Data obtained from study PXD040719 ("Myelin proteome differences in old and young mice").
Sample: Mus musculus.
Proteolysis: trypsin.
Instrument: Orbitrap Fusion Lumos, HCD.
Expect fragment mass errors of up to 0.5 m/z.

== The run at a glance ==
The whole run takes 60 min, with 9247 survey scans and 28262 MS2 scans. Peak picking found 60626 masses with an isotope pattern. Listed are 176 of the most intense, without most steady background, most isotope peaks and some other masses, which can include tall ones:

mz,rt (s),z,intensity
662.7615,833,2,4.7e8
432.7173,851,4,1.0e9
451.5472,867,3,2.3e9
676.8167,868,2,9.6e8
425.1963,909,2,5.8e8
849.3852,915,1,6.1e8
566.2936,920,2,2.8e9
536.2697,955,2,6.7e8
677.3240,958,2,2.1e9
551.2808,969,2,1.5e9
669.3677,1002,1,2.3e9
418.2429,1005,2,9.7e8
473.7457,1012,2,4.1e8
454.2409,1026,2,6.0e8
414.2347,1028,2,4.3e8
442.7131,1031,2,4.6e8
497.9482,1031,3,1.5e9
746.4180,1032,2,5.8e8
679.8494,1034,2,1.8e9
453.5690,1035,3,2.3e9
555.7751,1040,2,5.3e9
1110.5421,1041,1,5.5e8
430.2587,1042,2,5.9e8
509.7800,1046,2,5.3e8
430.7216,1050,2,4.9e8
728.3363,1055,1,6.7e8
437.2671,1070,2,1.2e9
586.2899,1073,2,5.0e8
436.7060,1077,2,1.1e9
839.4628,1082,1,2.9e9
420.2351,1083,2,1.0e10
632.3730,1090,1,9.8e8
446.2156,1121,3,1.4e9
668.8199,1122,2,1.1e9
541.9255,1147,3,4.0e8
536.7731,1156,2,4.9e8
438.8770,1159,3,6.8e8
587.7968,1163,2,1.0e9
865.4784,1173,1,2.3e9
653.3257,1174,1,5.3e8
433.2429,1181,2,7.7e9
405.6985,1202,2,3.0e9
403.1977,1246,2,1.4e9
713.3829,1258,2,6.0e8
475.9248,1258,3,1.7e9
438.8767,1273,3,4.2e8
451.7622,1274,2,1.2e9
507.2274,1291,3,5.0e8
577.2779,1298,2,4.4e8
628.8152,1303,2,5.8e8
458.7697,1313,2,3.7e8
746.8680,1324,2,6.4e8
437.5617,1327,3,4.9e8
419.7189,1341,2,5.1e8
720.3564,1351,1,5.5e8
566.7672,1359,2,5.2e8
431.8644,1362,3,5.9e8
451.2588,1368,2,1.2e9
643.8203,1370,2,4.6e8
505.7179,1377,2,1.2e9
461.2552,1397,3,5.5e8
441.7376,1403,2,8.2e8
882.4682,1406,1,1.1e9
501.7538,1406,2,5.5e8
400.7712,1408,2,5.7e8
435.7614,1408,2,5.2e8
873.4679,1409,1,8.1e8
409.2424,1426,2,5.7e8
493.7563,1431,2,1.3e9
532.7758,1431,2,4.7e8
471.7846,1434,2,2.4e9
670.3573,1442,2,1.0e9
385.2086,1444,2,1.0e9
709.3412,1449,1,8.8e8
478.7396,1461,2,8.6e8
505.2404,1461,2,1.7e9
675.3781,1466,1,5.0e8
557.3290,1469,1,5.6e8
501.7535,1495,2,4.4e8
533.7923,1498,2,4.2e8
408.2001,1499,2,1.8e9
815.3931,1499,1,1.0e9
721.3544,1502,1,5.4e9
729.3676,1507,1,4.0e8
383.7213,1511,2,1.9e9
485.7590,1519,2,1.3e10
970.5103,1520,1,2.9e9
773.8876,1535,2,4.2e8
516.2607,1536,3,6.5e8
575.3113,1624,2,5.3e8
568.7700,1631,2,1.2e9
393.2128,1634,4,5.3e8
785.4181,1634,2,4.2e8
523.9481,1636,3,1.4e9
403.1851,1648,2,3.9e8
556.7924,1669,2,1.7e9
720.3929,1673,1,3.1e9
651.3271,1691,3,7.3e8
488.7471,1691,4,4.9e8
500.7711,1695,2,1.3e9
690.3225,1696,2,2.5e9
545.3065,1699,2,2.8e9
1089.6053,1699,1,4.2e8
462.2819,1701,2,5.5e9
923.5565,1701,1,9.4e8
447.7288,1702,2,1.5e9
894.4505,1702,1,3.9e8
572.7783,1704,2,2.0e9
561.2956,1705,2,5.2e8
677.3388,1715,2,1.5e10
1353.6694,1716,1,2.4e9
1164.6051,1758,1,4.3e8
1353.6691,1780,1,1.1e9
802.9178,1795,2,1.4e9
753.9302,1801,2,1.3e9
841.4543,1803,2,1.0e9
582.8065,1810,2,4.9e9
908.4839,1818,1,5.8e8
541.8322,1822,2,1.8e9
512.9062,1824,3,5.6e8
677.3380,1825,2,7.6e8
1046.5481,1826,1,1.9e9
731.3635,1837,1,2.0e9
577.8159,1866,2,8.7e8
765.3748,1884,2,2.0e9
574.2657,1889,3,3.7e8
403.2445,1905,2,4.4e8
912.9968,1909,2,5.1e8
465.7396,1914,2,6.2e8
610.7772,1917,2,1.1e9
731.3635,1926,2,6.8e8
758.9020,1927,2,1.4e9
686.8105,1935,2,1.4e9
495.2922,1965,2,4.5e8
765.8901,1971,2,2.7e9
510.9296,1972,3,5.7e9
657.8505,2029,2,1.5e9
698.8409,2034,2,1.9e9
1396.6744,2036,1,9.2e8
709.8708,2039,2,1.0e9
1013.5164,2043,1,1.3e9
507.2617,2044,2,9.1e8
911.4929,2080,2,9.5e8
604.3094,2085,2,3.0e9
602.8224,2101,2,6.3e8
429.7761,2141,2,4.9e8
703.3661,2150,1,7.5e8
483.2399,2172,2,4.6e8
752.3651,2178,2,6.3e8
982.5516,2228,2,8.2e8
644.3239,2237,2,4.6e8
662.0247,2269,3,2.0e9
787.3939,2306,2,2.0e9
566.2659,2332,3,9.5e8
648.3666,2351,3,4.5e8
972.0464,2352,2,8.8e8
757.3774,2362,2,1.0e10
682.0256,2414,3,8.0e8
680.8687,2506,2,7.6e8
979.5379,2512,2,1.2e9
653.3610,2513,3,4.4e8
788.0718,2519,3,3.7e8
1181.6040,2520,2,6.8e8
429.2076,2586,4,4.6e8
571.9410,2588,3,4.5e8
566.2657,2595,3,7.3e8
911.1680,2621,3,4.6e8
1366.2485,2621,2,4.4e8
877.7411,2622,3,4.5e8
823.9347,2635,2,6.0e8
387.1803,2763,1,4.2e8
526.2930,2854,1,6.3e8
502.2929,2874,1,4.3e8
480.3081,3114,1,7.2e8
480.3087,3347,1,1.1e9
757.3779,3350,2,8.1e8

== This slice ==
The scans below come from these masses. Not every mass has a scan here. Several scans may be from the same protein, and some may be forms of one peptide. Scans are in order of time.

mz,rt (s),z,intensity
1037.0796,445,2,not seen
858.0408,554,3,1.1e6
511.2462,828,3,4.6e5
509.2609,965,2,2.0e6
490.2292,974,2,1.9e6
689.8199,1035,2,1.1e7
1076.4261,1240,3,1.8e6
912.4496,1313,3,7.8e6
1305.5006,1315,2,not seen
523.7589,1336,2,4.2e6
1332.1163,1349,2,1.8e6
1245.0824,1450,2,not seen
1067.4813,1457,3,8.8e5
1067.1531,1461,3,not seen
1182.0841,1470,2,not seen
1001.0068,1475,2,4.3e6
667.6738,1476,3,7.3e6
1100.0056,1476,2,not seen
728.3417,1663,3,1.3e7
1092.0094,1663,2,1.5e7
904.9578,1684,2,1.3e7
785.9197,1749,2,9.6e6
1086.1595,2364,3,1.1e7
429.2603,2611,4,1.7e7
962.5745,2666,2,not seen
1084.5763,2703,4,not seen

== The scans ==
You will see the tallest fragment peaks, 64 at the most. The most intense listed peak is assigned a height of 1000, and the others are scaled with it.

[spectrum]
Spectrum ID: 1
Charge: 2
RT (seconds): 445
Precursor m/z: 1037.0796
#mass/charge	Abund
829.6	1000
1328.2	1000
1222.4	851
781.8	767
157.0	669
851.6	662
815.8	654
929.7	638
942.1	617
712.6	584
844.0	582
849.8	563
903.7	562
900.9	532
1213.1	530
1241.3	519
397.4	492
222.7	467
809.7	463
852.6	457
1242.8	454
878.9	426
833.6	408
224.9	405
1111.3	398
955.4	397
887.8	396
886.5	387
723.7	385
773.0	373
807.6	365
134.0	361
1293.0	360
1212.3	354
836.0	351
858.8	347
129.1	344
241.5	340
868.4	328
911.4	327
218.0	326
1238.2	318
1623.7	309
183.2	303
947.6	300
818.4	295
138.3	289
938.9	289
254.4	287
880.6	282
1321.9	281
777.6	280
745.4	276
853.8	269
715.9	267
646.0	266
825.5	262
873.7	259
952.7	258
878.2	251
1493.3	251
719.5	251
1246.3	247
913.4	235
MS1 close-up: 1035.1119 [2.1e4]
Fragment assignments: no ion series assigned
Hits: no confident match

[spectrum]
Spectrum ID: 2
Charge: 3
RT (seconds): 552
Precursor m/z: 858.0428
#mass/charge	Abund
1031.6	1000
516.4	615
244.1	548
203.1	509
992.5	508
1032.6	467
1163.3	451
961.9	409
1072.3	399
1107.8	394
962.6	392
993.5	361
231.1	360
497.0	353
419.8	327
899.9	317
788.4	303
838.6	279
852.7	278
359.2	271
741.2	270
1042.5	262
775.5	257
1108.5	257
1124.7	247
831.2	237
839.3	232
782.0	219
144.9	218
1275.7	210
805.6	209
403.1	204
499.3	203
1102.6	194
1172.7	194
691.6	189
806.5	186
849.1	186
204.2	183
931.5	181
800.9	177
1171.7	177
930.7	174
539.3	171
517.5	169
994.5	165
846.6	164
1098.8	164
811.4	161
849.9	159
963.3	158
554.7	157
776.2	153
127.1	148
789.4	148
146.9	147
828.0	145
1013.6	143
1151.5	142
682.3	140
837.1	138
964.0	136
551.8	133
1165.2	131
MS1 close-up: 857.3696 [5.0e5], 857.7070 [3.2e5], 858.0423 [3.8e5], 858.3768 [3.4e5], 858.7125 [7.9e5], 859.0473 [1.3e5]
Fragment assignments: 244.1 [y2] | 539.3 [y5] | 1031.6 [y9] | 516.4 [y9++] | 1102.6 [y10] | 551.8 [y10++] | 831.2 [y15++] | 899.9 [y16++] | 964.0 [y17++] | 1072.3 [y19++] | 1107.8 [y20++] | 1171.7 [y21++] | 231.1 [b2] | 359.2 [b3] | 1165.2 [b21++] | 788.4 [y7-NH3] | 499.3 [b5-H2O] | 1151.5 [b10-H2O] | 203.1 [a2] | 789.4 [y7-NH3 13C] | 1032.6 [y9 13C]
Hits:
1) TEQASEEHEQETAAPEHEGTHPK	0.99
Protein: A-kinase anchor protein 12 (Akap12, Q9WTQ5)

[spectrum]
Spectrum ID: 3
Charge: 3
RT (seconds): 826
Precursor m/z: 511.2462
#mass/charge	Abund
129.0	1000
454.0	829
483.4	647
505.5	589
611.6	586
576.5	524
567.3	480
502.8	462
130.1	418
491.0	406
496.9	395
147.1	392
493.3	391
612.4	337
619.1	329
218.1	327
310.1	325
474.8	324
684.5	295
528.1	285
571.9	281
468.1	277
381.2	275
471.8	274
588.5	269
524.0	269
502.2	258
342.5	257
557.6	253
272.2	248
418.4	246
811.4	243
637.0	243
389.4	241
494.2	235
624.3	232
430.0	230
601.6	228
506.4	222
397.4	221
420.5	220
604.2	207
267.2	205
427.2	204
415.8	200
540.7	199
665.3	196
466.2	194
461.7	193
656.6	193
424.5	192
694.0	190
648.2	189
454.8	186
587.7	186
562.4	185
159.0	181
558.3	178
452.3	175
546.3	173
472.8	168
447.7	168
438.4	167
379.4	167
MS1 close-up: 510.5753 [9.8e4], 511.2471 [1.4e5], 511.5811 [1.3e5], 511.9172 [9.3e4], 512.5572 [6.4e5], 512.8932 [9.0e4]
Fragment assignments: 147.1 [y1] | 218.1 [y2] | 418.4 [y4] | 546.3 [y5] | 811.4 [y7] | 454.8 [y8++] | 483.4 [y9++] | 540.7 [y10++] | 576.5 [y11++] | 611.6 [y12++] | 454.0 [y13+++] | 310.1 [b2] | 381.2 [b3] | 452.3 [b4] | 567.3 [b5] | 624.3 [b6] | 601.6 [b11++] | 505.5 [precursor-H2O+++]
Hits:
1) [Carbamyl]-EHAADGPQHQSLAK	0.85
2) other	0.15
Protein: A-kinase anchor protein 12 (Akap12, Q9WTQ5)

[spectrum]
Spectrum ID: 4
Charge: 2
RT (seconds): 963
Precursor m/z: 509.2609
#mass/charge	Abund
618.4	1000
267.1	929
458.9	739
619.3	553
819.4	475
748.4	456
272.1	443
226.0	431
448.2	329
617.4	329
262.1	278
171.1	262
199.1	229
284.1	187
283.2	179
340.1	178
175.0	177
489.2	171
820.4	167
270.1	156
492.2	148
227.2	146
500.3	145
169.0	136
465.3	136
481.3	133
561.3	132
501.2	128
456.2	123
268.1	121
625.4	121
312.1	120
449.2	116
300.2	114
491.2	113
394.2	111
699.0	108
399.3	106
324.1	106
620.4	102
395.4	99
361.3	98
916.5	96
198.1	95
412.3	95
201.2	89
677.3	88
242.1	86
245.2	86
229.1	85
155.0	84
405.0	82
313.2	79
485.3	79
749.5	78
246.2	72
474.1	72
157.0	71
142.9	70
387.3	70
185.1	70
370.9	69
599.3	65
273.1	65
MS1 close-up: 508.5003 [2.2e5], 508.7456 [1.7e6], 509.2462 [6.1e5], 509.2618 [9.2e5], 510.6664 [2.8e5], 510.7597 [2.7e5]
Fragment assignments: 175.0 [y1] | 262.1 [y2] | 361.3 [y3] | 489.2 [y4] | 617.4 [y5] | 748.4 [y6] | 819.4 [y7] | 916.5 [y8] | 458.9 [y8++] | 199.1 [b2] | 270.1 [b3] | 157.0 [y1-H2O] | 599.3 [y5-H2O] | 171.1 [a2] | 242.1 [a3] | 245.2 [y4++ or y2-NH3] | 500.3 [precursor-H2O++] | 749.5 [y6 13C] | 820.4 [y7 13C]
Hits:
1) TPAMQQVSR	0.99
Protein: LHFPL tetraspan subfamily member 2 protein (Lhfpl2, Q8BGA2)

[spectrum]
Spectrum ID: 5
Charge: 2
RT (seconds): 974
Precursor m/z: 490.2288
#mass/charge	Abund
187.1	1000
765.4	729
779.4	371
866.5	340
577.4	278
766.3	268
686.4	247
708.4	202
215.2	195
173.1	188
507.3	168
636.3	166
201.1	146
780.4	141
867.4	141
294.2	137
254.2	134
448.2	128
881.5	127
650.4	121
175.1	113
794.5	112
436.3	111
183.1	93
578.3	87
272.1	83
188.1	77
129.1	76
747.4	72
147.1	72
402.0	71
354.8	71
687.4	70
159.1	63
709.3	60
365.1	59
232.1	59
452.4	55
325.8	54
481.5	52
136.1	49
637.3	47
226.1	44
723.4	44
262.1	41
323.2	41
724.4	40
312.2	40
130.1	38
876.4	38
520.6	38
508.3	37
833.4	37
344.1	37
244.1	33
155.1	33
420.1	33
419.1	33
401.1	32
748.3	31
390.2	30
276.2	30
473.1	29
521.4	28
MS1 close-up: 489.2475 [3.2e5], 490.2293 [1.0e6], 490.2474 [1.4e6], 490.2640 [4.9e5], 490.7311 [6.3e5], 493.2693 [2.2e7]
Fragment assignments: 175.1 [y1] | 262.1 [y2] | 365.1 [y3] | 436.3 [y4] | 507.3 [y5] | 254.2 [y5++] | 636.3 [y6] | 765.4 [y7] | 215.2 [b2] | 344.1 [b3] | 244.1 [y2-H2O] | 747.4 [y7-H2O] | 187.1 [a2] | 508.3 [y5 13C] | 637.3 [y6 13C] | 766.3 [y7 13C]
Hits:
1) TIEEAACSR	0.99
Protein: Nestin (Nes, Q6P5H2)

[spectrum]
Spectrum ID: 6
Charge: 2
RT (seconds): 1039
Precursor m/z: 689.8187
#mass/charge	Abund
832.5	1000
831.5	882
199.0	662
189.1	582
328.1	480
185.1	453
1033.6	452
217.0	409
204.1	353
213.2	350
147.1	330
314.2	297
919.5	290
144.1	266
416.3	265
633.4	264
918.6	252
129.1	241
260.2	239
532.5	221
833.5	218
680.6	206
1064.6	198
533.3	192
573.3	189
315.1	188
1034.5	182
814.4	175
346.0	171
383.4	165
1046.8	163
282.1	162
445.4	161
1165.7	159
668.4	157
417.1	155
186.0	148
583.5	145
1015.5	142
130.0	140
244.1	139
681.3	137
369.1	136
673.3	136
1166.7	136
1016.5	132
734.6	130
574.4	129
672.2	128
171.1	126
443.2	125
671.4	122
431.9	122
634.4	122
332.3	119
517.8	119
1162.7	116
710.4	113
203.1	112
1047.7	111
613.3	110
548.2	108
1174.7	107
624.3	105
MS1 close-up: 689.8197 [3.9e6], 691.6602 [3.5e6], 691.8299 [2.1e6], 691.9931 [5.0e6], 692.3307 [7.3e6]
Fragment assignments: 147.1 [y1] | 260.2 [y2] | 445.4 [y4] | 633.4 [y6] | 831.5 [y8] | 416.3 [y8++] | 918.6 [y9] | 1033.6 [y10] | 1162.7 [y11] | 217.0 [b2] | 346.0 [b3] | 548.2 [b5] | 129.1 [y1-H2O] | 814.4 [y8-NH3] | 1015.5 [y10-H2O] | 199.0 [b2-H2O] | 328.1 [b3-H2O] | 443.2 [b4-H2O] | 189.1 [a2] | 634.4 [y6 13C] | 1034.5 [y10 13C]
Hits:
1) DTEN[Deamidated]SPTTSANLK	0.95
Protein: Breast carcinoma-amplified sequence 1 homolog (Bcas1, Q80YN3)

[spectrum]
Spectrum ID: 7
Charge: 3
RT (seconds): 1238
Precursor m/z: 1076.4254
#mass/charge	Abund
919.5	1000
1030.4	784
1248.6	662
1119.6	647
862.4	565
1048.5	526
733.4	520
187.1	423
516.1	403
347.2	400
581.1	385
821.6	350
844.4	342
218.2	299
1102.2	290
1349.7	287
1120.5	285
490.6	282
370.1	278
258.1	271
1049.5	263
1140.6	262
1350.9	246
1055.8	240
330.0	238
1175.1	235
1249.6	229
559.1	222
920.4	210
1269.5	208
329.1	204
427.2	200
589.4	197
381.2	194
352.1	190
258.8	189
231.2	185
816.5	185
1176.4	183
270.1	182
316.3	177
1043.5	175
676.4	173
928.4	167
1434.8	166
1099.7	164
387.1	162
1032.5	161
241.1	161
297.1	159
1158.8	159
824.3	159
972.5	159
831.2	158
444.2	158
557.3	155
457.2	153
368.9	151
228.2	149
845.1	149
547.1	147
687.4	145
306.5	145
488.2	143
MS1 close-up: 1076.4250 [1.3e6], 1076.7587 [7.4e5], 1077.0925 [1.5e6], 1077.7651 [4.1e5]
Fragment assignments: 218.2 [y2] | 347.2 [y3] | 676.4 [y6] | 1119.6 [y11] | 1248.6 [y12] | 1349.7 [y13] | 187.1 [b2] | 1176.4 [b11] | 844.4 [b8-H2O] | 1030.4 [b10-H2O] | 733.4 [y7 or b7] | 862.4 [y8 or b8] | 919.5 [y9 or b9] | 1048.5 [y10 or b10] | 1120.5 [y11 13C] | 1249.6 [y12 13C]
Hits:
1) EGSSEKDEGEQEEEEGETEAEGEGEEAEAK	0.99
Protein: Neurofilament medium polypeptide (Nefm, P08553)

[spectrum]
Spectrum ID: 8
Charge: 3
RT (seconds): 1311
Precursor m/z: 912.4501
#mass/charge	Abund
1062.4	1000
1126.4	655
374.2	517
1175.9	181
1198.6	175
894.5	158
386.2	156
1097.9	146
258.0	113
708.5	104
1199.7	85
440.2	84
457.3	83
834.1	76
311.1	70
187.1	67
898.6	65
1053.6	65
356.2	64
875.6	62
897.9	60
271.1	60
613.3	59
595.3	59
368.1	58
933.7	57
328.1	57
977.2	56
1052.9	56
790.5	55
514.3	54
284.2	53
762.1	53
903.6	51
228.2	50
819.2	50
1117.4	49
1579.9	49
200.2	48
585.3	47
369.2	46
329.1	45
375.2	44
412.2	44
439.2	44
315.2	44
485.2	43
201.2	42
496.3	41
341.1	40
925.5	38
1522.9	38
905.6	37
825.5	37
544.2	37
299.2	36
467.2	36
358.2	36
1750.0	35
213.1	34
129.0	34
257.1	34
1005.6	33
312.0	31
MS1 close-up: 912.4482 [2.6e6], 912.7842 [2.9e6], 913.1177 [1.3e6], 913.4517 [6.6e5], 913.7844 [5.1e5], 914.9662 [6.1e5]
Fragment assignments: 374.2 [y4] | 544.2 [y6] | 1198.6 [y13] | 1522.9 [y17] | 762.1 [y17++] | 1579.9 [y18] | 790.5 [y18++] | 834.1 [y19++] | 933.7 [y22++] | 977.2 [y23++] | 1005.6 [y24++] | 1062.4 [y25++] | 1097.9 [y26++] | 1126.4 [y27++] | 1175.9 [y28++] | 258.0 [b3] | 315.2 [b4] | 386.2 [b5] | 485.2 [b6] | 613.3 [b8] | 356.2 [y4-H2O] | 368.1 [b5-H2O] | 467.2 [b6-H2O] | 595.3 [b8-H2O] | 358.2 [a5] | 457.3 [a6] | 514.3 [a7] | 585.3 [a8] | 708.5 [y25+++ or b9-H2O] | 375.2 [y4 13C] | 1199.7 [y13 13C]
Hits:
1) GEAGAVGAP[Oxidation]GSAGASGPGGLP[Oxidation]GERGAAGIP[Oxidation]GGK	0.75
2) other	0.25
Protein: Collagen alpha-2(I) chain (Col1a2, Q01149), if the peptide is right

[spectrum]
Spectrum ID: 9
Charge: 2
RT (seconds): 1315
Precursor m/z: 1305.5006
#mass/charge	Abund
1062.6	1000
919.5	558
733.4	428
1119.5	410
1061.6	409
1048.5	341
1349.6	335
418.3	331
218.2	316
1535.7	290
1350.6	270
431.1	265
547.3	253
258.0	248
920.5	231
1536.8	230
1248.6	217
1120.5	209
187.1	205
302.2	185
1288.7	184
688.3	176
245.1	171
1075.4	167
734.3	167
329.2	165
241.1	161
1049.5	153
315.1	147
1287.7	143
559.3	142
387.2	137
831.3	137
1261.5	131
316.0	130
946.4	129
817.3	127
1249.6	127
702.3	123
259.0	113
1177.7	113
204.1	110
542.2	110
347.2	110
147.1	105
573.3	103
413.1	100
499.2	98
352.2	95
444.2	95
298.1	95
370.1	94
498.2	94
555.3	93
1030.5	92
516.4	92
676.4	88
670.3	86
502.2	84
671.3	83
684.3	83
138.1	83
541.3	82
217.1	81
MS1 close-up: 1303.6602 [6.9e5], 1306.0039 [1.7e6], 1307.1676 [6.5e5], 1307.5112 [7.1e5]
Compared with scan 7, the neutral mass is about 617.27 Da lighter. The peaks in common include scan 7's y2, y3, y6, y11, y12 and y13. Moved by the same mass: scan 7's b11 to 559.3 (b5 here).
Fragment assignments: 147.1 [y1] | 218.2 [y2] | 347.2 [y3] | 418.3 [y4] | 547.3 [y5] | 676.4 [y6] | 733.4 [y7] | 919.5 [y9] | 1048.5 [y10] | 1119.5 [y11] | 1248.6 [y12] | 1349.6 [y13] | 1535.7 [y15] | 245.1 [b2] | 302.2 [b3] | 431.1 [b4] | 559.3 [b5] | 688.3 [b6] | 817.3 [b7] | 946.4 [b8] | 1075.4 [b9] | 1261.5 [b11] | 329.2 [y3-H2O] | 1030.5 [y10-H2O] | 413.1 [b4-H2O] | 541.3 [b5-H2O] | 542.2 [b5-NH3] | 670.3 [b6-H2O] | 217.1 [a2] | 734.3 [y7 13C] | 920.5 [y9 13C] | 1049.5 [y10 13C] | 1120.5 [y11 13C] | 1249.6 [y12 13C] | 1350.6 [y13 13C] | 1536.8 [y15 13C]
Hits:
1) DEGEQEEEEGETEAEGEGEEAEAK	0.99
Protein: Neurofilament medium polypeptide (Nefm, P08553)

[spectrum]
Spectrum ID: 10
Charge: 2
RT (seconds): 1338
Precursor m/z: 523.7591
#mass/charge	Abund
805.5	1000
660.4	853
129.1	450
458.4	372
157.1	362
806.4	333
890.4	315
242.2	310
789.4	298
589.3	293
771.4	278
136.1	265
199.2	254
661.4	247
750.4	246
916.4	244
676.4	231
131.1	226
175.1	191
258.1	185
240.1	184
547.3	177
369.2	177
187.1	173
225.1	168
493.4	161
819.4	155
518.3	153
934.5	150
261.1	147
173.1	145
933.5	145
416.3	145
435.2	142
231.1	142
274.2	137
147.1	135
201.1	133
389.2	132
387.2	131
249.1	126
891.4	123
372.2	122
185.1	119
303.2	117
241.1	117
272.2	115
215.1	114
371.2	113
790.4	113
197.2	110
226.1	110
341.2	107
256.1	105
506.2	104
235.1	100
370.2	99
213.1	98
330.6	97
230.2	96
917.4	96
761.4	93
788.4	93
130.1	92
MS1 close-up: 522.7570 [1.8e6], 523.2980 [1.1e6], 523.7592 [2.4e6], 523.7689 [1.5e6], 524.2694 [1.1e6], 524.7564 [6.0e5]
Fragment assignments: 147.1 [y1] | 261.1 [y2] | 389.2 [y3] | 518.3 [y4] | 589.3 [y5] | 660.4 [y6] | 330.6 [y6++] | 789.4 [y7] | 890.4 [y8] | 157.1 [b1] | 258.1 [b2] | 387.2 [b3] | 458.4 [b4] | 371.2 [y3-H2O] | 372.2 [y3-NH3] | 771.4 [y7-H2O] | 240.1 [b2-H2O] | 369.2 [b3-H2O] | 129.1 [a1] | 230.2 [a2] | 661.4 [y6 13C] | 790.4 [y7 13C] | 891.4 [y8 13C]
Hits:
1) [Carbamyl]-LTEAAEQNK	0.90
Protein: Neurofilament medium polypeptide (Nefm, P08553)

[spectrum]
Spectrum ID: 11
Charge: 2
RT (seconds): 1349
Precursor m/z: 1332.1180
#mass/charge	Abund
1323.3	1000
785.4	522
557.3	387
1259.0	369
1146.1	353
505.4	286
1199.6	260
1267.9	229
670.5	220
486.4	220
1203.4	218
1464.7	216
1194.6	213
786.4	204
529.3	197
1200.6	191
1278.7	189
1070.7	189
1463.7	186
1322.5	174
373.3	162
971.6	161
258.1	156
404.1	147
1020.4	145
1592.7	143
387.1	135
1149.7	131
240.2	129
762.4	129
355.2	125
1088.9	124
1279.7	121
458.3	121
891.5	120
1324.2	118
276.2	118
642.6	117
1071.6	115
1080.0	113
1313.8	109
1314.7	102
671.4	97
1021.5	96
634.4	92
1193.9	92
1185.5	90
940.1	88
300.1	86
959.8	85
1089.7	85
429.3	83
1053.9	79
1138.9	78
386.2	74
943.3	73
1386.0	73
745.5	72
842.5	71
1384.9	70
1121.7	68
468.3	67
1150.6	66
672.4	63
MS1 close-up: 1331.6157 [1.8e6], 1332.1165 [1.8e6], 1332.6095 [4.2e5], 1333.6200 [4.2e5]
Fragment assignments: 276.2 [y2] | 404.1 [y3] | 505.4 [y4] | 634.4 [y5] | 762.4 [y6] | 891.5 [y7] | 1020.4 [y8] | 1149.7 [y9] | 1278.7 [y10] | 1463.7 [y12] | 1592.7 [y13] | 1053.9 [y18++] | 1203.4 [y21++] | 1267.9 [y22++] | 258.1 [b2] | 373.3 [b3] | 486.4 [b4] | 557.3 [b5] | 670.5 [b6] | 785.4 [b7] | 842.5 [b8] | 971.6 [b9] | 1070.7 [b10] | 1199.6 [b11] | 1384.9 [b13] | 386.2 [y3-H2O] | 745.5 [y6-NH3] | 240.2 [b2-H2O] | 355.2 [b3-H2O] | 468.3 [b4-H2O] | 458.3 [a4] | 529.3 [a5] | 642.6 [a6] | 1259.0 [b22++ or y22-H2O++] | 1322.5 [precursor-H2O++] | 671.4 [b6 13C] | 786.4 [b7 13C] | 1021.5 [y8 13C] | 1071.6 [b10 13C] | 1150.6 [y9 13C] | 1200.6 [b11 13C] | 1279.7 [y10 13C] | 1386.0 [b13 13C]
Hits:
1) KEDIAIN[Deamidated]GEVEGKEEEEQETQEK as its M+1 isotope	0.90
Protein: Neurofilament medium polypeptide (Nefm, P08553)

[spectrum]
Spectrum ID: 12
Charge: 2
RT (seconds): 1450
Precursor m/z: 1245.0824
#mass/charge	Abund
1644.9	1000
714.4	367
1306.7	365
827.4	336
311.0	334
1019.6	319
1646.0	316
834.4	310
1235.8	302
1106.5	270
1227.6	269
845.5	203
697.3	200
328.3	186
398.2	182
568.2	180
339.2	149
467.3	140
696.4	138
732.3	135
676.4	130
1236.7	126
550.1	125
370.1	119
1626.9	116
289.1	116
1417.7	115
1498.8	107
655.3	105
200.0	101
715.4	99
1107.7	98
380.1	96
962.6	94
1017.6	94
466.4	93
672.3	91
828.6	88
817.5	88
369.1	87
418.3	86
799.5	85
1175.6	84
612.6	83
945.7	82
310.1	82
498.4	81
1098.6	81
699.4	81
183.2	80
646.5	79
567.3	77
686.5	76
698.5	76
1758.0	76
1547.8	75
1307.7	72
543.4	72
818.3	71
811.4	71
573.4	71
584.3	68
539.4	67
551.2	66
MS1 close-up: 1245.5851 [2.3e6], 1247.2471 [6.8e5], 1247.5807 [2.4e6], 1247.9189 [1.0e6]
Fragment assignments: 289.1 [y3] | 418.3 [y4] | 676.4 [y6] | 834.4 [y8] | 962.6 [y9] | 1019.6 [y10] | 1106.5 [y11] | 1306.7 [y13] | 1547.8 [y15] | 1644.9 [y16] | 1758.0 [y17] | 328.3 [b3] | 732.3 [b7] | 845.5 [b8] | 1417.7 [y14-NH3] | 1626.9 [y16-H2O] | 183.2 [b2-NH3] | 398.2 [b4-NH3] | 714.4 [b7-H2O] | 827.4 [b8-H2O] | 817.5 [a8] | 1107.7 [y11 13C] | 1307.7 [y13 13C] | 1646.0 [y16 13C]
Hits:
1) QAQSSTEIPLQAESGQGTEEEAAK	0.99
Protein: A-kinase anchor protein 12 (Akap12, Q9WTQ5)

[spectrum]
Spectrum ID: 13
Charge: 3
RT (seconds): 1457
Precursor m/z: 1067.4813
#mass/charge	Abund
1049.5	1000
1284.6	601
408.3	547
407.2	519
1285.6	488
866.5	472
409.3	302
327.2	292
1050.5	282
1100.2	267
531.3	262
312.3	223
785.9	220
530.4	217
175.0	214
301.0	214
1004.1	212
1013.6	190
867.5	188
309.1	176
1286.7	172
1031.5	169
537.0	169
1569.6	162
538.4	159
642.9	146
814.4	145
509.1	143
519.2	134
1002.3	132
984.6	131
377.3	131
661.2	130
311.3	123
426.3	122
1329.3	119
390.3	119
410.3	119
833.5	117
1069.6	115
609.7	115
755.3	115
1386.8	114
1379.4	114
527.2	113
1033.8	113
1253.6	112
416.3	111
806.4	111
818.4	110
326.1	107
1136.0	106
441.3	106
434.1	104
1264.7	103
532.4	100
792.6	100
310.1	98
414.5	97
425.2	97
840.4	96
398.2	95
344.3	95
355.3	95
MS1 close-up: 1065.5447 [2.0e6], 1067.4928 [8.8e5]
Fragment assignments: 175.0 [y1] | 312.3 [y2] | 441.3 [y3] | 1386.8 [y12] | 814.4 [y15++] | 1100.2 [y21++] | 1136.0 [y22++] | 1264.7 [y24++] | 1329.3 [y25++] | 344.3 [b3] | 326.1 [b3-H2O] | 327.2 [b3-NH3] | 425.2 [b4-H2O] | 426.3 [b4-NH3] | 984.6 [b9-H2O or y18-H2O++]
Hits:
1) QSQVTEEEAAAAQTEGPSTPSSFPAQ[Deamidated]EEHR	0.40
2) QSQVTEEEAAAAQ[Deamidated]TEGPSTPSSFPAQEEHR	0.10
3) other	0.50
Positional isomers that this scan does not fully resolve.
Protein: A-kinase anchor protein 12 (Akap12, Q9WTQ5), if the peptide is right

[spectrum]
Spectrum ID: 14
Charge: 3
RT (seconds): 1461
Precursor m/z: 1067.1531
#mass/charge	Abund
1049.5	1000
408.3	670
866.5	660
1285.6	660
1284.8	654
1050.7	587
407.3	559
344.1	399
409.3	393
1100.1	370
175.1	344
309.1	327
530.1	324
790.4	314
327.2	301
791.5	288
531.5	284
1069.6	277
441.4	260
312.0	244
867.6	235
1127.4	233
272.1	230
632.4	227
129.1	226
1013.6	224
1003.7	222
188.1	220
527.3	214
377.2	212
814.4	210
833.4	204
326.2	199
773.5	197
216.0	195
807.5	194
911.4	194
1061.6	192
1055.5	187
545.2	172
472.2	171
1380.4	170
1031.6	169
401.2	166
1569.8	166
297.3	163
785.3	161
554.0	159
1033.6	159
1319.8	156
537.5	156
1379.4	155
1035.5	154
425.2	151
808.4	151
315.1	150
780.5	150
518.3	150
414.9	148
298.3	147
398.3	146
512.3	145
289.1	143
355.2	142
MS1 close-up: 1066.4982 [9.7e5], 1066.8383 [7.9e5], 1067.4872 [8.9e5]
Fragment assignments: 175.1 [y1] | 312.0 [y2] | 441.4 [y3] | 866.5 [y7] | 1013.6 [y8] | 1284.8 [y11] | 1569.8 [y14] | 1379.4 [y26++] | 216.0 [b2] | 344.1 [b3] | 1380.4 [b27++] | 1319.8 [y25-H2O++] | 326.2 [b3-H2O] | 327.2 [b3-NH3] | 425.2 [b4-H2O] | 1127.4 [b11-NH3] | 188.1 [a2] | 785.3 [b7-NH3 or y14++] | 867.6 [y7 13C] | 1285.6 [y11 13C]
Hits:
1) QSQVTEEEAAAAQTEGPSTPSSFPAQEEHR	0.90
Protein: A-kinase anchor protein 12 (Akap12, Q9WTQ5)

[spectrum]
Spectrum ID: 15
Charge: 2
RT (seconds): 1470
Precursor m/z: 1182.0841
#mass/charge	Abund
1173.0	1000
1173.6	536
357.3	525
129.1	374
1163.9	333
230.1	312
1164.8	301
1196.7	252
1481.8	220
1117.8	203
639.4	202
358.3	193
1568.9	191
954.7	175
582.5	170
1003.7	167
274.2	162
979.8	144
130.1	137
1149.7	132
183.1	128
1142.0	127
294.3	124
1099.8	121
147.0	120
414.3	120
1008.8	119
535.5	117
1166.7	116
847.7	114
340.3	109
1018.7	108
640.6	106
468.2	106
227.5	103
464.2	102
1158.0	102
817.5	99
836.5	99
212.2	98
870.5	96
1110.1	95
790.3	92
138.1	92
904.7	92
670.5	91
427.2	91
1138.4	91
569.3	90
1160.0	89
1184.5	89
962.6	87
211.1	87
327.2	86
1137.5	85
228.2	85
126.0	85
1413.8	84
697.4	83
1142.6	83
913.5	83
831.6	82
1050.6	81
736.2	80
Fragment assignments: 147.0 [y1] | 294.3 [y2] | 468.2 [y4] | 569.3 [y5] | 670.5 [y6] | 913.5 [y8] | 1099.8 [y10] | 1196.7 [y11] | 1481.8 [y14] | 1568.9 [y15] | 954.7 [y18++] | 1018.7 [y19++] | 1117.8 [y21++] | 227.5 [b2] | 979.8 [b9] | 847.7 [b16++] | 129.1 [y1-H2O] | 535.5 [b5-H2O] | 962.6 [b9-NH3] | 1149.7 [b11-H2O] | 1173.0 [precursor-H2O++]
Hits:
1) EPTKPLESPTSPVSNETTSSFK	0.99
Protein: A-kinase anchor protein 12 (Akap12, Q9WTQ5)

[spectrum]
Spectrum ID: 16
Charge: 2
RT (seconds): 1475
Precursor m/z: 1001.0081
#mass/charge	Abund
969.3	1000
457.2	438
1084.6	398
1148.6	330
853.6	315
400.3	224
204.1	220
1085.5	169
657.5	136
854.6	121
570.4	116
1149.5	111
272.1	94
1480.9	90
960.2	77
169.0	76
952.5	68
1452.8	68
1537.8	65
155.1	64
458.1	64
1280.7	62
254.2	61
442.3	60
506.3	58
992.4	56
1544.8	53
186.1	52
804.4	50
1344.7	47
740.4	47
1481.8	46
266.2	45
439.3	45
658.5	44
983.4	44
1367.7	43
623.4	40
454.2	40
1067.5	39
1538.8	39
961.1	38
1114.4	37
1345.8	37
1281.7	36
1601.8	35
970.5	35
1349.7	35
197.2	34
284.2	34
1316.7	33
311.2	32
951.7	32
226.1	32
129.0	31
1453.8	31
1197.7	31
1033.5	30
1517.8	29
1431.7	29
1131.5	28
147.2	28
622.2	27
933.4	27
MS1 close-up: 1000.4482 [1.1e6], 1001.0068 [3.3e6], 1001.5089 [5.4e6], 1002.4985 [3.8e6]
Fragment assignments: 147.2 [y1] | 204.1 [y2] | 400.3 [y4] | 457.2 [y5] | 570.4 [y6] | 657.5 [y7] | 853.6 [y9] | 1197.7 [y12] | 506.3 [b4] | 804.4 [b7] | 1033.5 [b9] | 1148.6 [b10] | 1344.7 [b12] | 1431.7 [b13] | 1544.8 [b14] | 1601.8 [b15] | 186.1 [y2-H2O] | 439.3 [y5-H2O] | 1131.5 [b10-NH3] | 1316.7 [a12] | 458.1 [y5 13C] | 658.5 [y7 13C] | 854.6 [y9 13C] | 1149.5 [b10 13C] | 1345.8 [b12 13C]
Hits:
1) RM[Oxidation]SDAQVQTDPVSIGPVGK	0.99
Protein: Breast carcinoma-amplified sequence 1 homolog (Bcas1, Q80YN3)

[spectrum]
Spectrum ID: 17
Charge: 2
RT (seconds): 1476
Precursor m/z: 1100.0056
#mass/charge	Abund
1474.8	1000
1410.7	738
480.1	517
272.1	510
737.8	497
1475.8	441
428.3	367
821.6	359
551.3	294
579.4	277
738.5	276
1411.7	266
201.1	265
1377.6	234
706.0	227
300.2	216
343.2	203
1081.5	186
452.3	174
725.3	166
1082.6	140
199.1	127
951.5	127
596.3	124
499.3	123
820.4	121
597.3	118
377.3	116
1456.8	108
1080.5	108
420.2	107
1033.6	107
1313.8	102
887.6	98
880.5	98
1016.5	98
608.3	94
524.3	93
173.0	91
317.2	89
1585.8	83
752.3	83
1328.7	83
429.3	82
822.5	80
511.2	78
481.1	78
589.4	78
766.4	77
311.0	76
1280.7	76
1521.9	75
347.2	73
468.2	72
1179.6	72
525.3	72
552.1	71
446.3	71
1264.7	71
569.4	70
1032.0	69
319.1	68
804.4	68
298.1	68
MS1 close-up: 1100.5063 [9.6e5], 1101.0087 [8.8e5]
Fragment assignments: 319.1 [y3] | 420.2 [y4] | 766.4 [y7] | 880.5 [y8] | 951.5 [y9] | 1080.5 [y10] | 1179.6 [y11] | 1280.7 [y12] | 1377.6 [y13] | 1474.8 [y14] | 737.8 [y14++] | 298.1 [b3] | 725.3 [b7] | 1456.8 [y14-H2O] | 1585.8 [y15-NH3] | 377.3 [b4-H2O] | 480.1 [b5-H2O] | 579.4 [b6-H2O] | 804.4 [b8-H2O] | 199.1 [a2] | 569.4 [a6] | 481.1 [b5-H2O 13C] | 1475.8 [y14 13C]
Hits:
1) EPAPCVQPPTVEANAM[Oxidation]QTGDK	0.98
Protein: Breast carcinoma-amplified sequence 1 homolog (Bcas1, Q80YN3)

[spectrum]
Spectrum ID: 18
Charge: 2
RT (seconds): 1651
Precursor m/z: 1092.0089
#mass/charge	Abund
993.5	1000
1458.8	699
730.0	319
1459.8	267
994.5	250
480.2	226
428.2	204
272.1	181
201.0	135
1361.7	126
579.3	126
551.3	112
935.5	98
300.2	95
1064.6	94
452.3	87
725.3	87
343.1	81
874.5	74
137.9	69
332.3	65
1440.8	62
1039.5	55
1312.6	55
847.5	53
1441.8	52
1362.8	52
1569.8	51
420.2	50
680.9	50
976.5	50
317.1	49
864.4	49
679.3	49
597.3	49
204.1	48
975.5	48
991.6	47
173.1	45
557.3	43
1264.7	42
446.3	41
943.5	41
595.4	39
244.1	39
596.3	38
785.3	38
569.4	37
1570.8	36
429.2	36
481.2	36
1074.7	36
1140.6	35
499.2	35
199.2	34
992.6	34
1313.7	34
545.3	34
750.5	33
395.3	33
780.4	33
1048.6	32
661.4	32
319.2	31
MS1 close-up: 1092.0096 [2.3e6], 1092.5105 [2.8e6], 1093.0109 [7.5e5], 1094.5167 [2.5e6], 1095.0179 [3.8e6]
Against scan 17, the neutral mass is about 15.99 Da lighter. Shared peaks include that scan's b7, y3 and y4. Shifted by that mass: that scan's y8 to 864.4, y9 to 935.5, y10 to 1064.6, y12 to 1264.7, y13 to 1361.7.
Fragment assignments: 319.2 [y3] | 420.2 [y4] | 679.3 [y6] | 864.4 [y8] | 935.5 [y9] | 1064.6 [y10] | 1264.7 [y12] | 1361.7 [y13] | 1458.8 [y14] | 730.0 [y14++] | 943.5 [y18++] | 395.3 [b4] | 597.3 [b6] | 725.3 [b7] | 661.4 [y6-H2O] | 847.5 [y8-NH3] | 1440.8 [y14-H2O] | 1569.8 [y15-NH3] | 480.2 [b5-H2O] | 579.3 [b6-H2O] | 199.2 [a2] | 569.4 [a6] | 1362.8 [y13 13C] | 1441.8 [y14-H2O 13C] | 1459.8 [y14 13C] | 1570.8 [y15-NH3 13C]
Hits:
1) EPAPCVQPPTVEANAMQTGDK	0.98
Protein: Breast carcinoma-amplified sequence 1 homolog (Bcas1, Q80YN3)

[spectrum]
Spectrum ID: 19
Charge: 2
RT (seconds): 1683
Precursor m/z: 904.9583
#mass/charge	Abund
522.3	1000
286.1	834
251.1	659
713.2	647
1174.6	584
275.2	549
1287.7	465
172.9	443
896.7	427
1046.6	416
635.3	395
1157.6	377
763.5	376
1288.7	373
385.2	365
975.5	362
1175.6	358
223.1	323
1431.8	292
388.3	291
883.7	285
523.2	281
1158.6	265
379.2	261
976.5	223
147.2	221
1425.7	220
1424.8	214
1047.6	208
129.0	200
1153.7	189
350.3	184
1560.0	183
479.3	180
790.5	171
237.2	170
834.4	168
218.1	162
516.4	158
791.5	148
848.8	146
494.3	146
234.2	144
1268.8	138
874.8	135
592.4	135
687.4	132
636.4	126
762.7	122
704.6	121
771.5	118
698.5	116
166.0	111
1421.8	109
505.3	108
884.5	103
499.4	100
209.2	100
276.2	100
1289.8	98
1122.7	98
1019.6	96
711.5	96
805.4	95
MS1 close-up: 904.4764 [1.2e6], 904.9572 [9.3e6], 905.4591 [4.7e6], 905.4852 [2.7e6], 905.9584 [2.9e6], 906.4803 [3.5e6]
Fragment assignments: 147.2 [y1] | 218.1 [y2] | 275.2 [y3] | 388.3 [y4] | 516.4 [y5] | 687.4 [y7] | 790.5 [y8] | 975.5 [y10] | 1046.6 [y11] | 1174.6 [y12] | 1287.7 [y13] | 1424.8 [y14] | 713.2 [y14++] | 762.7 [y15++] | 172.9 [b1] | 286.1 [b2] | 385.2 [b3] | 522.3 [b4] | 635.3 [b5] | 763.5 [b6] | 834.4 [b7] | 1019.6 [b9] | 1122.7 [b10] | 1421.8 [b13] | 711.5 [b13++] | 129.0 [y1-H2O] | 505.3 [b4-NH3] | 494.3 [a4] | 523.2 [b4 13C] | 636.4 [b5 13C] | 976.5 [y10 13C] | 1047.6 [y11 13C] | 1175.6 [y12 13C] | 1288.7 [y13 13C] | 1425.7 [y14 13C]
Hits:
1) [Carbamyl]-EIVHIQAGQCGNQIGAK	0.45
2) [Carbamyl]-EIVHLQAGQCGNQIGAK	0.45
These differ only by I and L, which have the same mass.
Protein: Tubulin beta-3 chain (Tubb3, Q9ERD7) (or a close relative)

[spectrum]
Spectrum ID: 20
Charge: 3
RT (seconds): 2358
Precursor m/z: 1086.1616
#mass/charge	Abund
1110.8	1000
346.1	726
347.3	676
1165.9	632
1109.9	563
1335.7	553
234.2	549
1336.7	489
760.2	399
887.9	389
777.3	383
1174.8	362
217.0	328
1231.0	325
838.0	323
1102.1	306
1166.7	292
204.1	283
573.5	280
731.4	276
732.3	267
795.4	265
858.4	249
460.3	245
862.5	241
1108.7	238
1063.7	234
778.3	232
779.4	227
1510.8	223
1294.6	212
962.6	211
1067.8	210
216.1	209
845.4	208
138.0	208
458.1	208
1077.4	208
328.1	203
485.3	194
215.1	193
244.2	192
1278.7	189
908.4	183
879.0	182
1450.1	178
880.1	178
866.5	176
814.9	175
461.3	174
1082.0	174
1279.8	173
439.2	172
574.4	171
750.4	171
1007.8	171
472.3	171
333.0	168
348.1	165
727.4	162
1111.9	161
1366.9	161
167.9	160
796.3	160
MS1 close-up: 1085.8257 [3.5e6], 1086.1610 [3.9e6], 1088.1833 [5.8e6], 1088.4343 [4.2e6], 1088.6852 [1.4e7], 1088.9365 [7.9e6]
Fragment assignments: 234.2 [y2] | 347.3 [y3] | 460.3 [y4] | 573.5 [y5] | 731.4 [y7] | 862.5 [y8] | 1063.7 [y11] | 1278.7 [y14] | 1335.7 [y15] | 887.9 [y19++] | 1082.0 [y22++] | 1109.9 [y23++] | 1231.0 [y25++] | 216.1 [y2-H2O] | 215.1 [b2-H2O] | 458.1 [b4-H2O] | 1077.4 [b10-H2O] | 1279.8 [y14 13C] | 1336.7 [y15 13C]
Hits:
1) ECENCDCLQGFQLTHSLGGGTGSGMGTLLISK	0.90
Protein: Tubulin beta-3 chain (Tubb3, Q9ERD7)

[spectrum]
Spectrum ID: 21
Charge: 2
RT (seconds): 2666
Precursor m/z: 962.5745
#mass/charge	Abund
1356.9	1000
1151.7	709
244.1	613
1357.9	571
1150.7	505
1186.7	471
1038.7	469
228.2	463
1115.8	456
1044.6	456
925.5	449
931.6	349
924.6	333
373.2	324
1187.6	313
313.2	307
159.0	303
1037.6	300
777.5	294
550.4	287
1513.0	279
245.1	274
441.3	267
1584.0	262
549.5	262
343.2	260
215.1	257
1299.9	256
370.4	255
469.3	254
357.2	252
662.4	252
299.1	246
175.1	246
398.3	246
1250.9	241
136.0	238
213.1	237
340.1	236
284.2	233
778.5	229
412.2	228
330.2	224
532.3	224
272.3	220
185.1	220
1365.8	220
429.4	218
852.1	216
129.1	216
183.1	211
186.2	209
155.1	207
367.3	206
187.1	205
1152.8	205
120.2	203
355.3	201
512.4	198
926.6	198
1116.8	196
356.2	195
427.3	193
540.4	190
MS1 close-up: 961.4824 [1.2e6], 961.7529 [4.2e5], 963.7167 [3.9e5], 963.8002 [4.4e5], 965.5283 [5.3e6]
Fragment assignments: 175.1 [y1] | 662.4 [y6] | 931.6 [y9] | 1044.6 [y10] | 1115.8 [y11] | 1186.7 [y12] | 1299.9 [y13] | 1356.9 [y14] | 1513.0 [y16] | 1584.0 [y17] | 228.2 [b3] | 412.2 [b5] | 469.3 [b6] | 357.2 [y3-H2O] | 549.5 [y11-H2O++] | 550.4 [b7-H2O] | 313.2 [a4] | 441.3 [a6] | 540.4 [a7] | 1116.8 [y11 13C] | 1187.6 [y12 13C] | 1357.9 [y14 13C]
Hits:
1) AVGIAGVGLAALGLVGVMLSR	0.99
Protein: Phospholipase A and acyltransferase 3 (Plaat3, Q8R3U1)

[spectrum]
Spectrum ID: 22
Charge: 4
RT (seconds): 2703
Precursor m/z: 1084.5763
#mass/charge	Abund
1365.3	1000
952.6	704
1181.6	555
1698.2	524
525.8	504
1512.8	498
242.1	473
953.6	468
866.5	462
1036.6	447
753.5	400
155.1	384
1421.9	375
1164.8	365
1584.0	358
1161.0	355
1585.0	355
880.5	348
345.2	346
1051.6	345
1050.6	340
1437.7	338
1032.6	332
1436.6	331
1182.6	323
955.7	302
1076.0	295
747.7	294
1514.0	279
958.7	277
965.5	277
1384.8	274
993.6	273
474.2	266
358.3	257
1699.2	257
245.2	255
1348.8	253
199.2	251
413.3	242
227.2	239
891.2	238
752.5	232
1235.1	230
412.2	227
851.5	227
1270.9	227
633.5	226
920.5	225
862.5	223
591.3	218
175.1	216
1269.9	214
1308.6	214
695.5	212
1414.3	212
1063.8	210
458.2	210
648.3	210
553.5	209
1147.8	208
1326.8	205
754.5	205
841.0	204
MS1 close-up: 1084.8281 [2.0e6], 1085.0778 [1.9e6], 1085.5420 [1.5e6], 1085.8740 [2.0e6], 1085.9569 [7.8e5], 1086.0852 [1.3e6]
Fragment assignments: 175.1 [y1] | 345.2 [y3] | 458.2 [y4] | 952.6 [y8] | 1269.9 [y11] | 1384.8 [y12] | 1698.2 [y15] | 955.7 [y17++] | 1161.0 [y20++] | 1235.1 [y21++] | 1308.6 [y22++] | 1365.3 [y24++] | 1421.9 [y25++] | 227.2 [b2] | 695.5 [b6] | 752.5 [b7] | 880.5 [b8] | 993.6 [b9] | 1050.6 [b10] | 1181.6 [b11] | 747.7 [b14++] | 553.5 [y5-H2O] | 862.5 [b8-H2O] | 1032.6 [b10-H2O] | 199.2 [a2] | 965.5 [a9] | 953.6 [y8 13C] | 1182.6 [b11 13C] | 1699.2 [y15 13C]
Hits:
1) LISM[Oxidation]AYGQIGMIQALGGFFTYFVILAEN[Deamidated]GFLPFHLLGIR	0.80
2) other	0.20
Protein: Sodium/potassium-transporting ATPase subunit alpha-1 (Atp1a1, Q8VDN2), if the peptide is right

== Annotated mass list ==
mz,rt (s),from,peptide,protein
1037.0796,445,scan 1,unknown,-
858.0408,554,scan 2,TEQASEEHEQETAAPEHEGTHPK,Akap12
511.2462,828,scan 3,[Carbamyl]-EHAADGPQHQSLAK,Akap12
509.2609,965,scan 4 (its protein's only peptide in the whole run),TPAMQQVSR,Lhfpl2 (rests on one peptide)
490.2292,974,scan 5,TIEEAACSR,Nes
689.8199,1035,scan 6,DTEN[Deamidated]SPTTSANLK,Bcas1
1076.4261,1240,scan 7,EGSSEKDEGEQEEEEGETEAEGEGEEAEAK,Nefm
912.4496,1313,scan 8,GEAGAVGAP[Oxidation]GSAGASGPGGLP[Oxidation]GERGAAGIP[Oxidation]GGK (uncertain),"Col1a2, if the peptide is right"
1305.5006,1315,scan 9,DEGEQEEEEGETEAEGEGEEAEAK,Nefm
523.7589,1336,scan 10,[Carbamyl]-LTEAAEQNK,Nefm
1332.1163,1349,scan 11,KEDIAIN[Deamidated]GEVEGKEEEEQETQEK as its M+1 isotope,Nefm
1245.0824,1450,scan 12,QAQSSTEIPLQAESGQGTEEEAAK,Akap12
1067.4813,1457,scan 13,QSQVTEEEAAAAQTEGPSTPSSFPAQ[Deamidated]EEHR (only a guess),"Akap12, if the peptide is right"
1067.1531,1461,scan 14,QSQVTEEEAAAAQTEGPSTPSSFPAQEEHR,Akap12
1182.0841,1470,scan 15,EPTKPLESPTSPVSNETTSSFK,Akap12
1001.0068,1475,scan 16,RM[Oxidation]SDAQVQTDPVSIGPVGK,Bcas1
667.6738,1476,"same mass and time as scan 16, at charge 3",RM[Oxidation]SDAQVQTDPVSIGPVGK,Bcas1
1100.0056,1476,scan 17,EPAPCVQPPTVEANAM[Oxidation]QTGDK,Bcas1
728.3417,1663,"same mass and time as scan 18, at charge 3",EPAPCVQPPTVEANAMQTGDK,Bcas1
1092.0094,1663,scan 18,EPAPCVQPPTVEANAMQTGDK,Bcas1
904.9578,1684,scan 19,[Carbamyl]-EIVHIQAGQCGNQIGAK (I or L uncertain),Tubb3 (or a close relative)
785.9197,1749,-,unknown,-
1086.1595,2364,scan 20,ECENCDCLQGFQLTHSLGGGTGSGMGTLLISK,Tubb3
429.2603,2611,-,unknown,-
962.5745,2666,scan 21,AVGIAGVGLAALGLVGVMLSR,Plaat3
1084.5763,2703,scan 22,LISM[Oxidation]AYGQIGMIQALGGFFTYFVILAEN[Deamidated]GFLPFHLLGIR (uncertain),"Atp1a1, if the peptide is right"

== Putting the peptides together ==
- Scans 2, 3, 12, 14 and 15: 5 peptides of A-kinase anchor protein 12 (Akap12, Q9WTQ5). These scans cover residues 231-254, 263-284, 1173-1202, 1311-1333 and 1619-1632 of its 1684 residues. Scan 13 may belong here too.
- Scans 6, 16, 17 and 18: 3 peptides of Breast carcinoma-amplified sequence 1 homolog (Bcas1, Q80YN3). These scans cover residues 356-368, 570-590 and 613-631 of its 633 residues.
- Scans 7, 9, 10 and 11: 4 peptides of Neurofilament medium polypeptide (Nefm, P08553). These scans cover residues 297-305, 548-577 and 729-751 of its 848 residues.
- Scans 19 and 20: 2 peptides of Tubulin beta-3 chain (Tubb3, Q9ERD7). These scans cover residues 3-19 and 123-154 of its 450 residues. 1 of the peptides could also come from a close relative.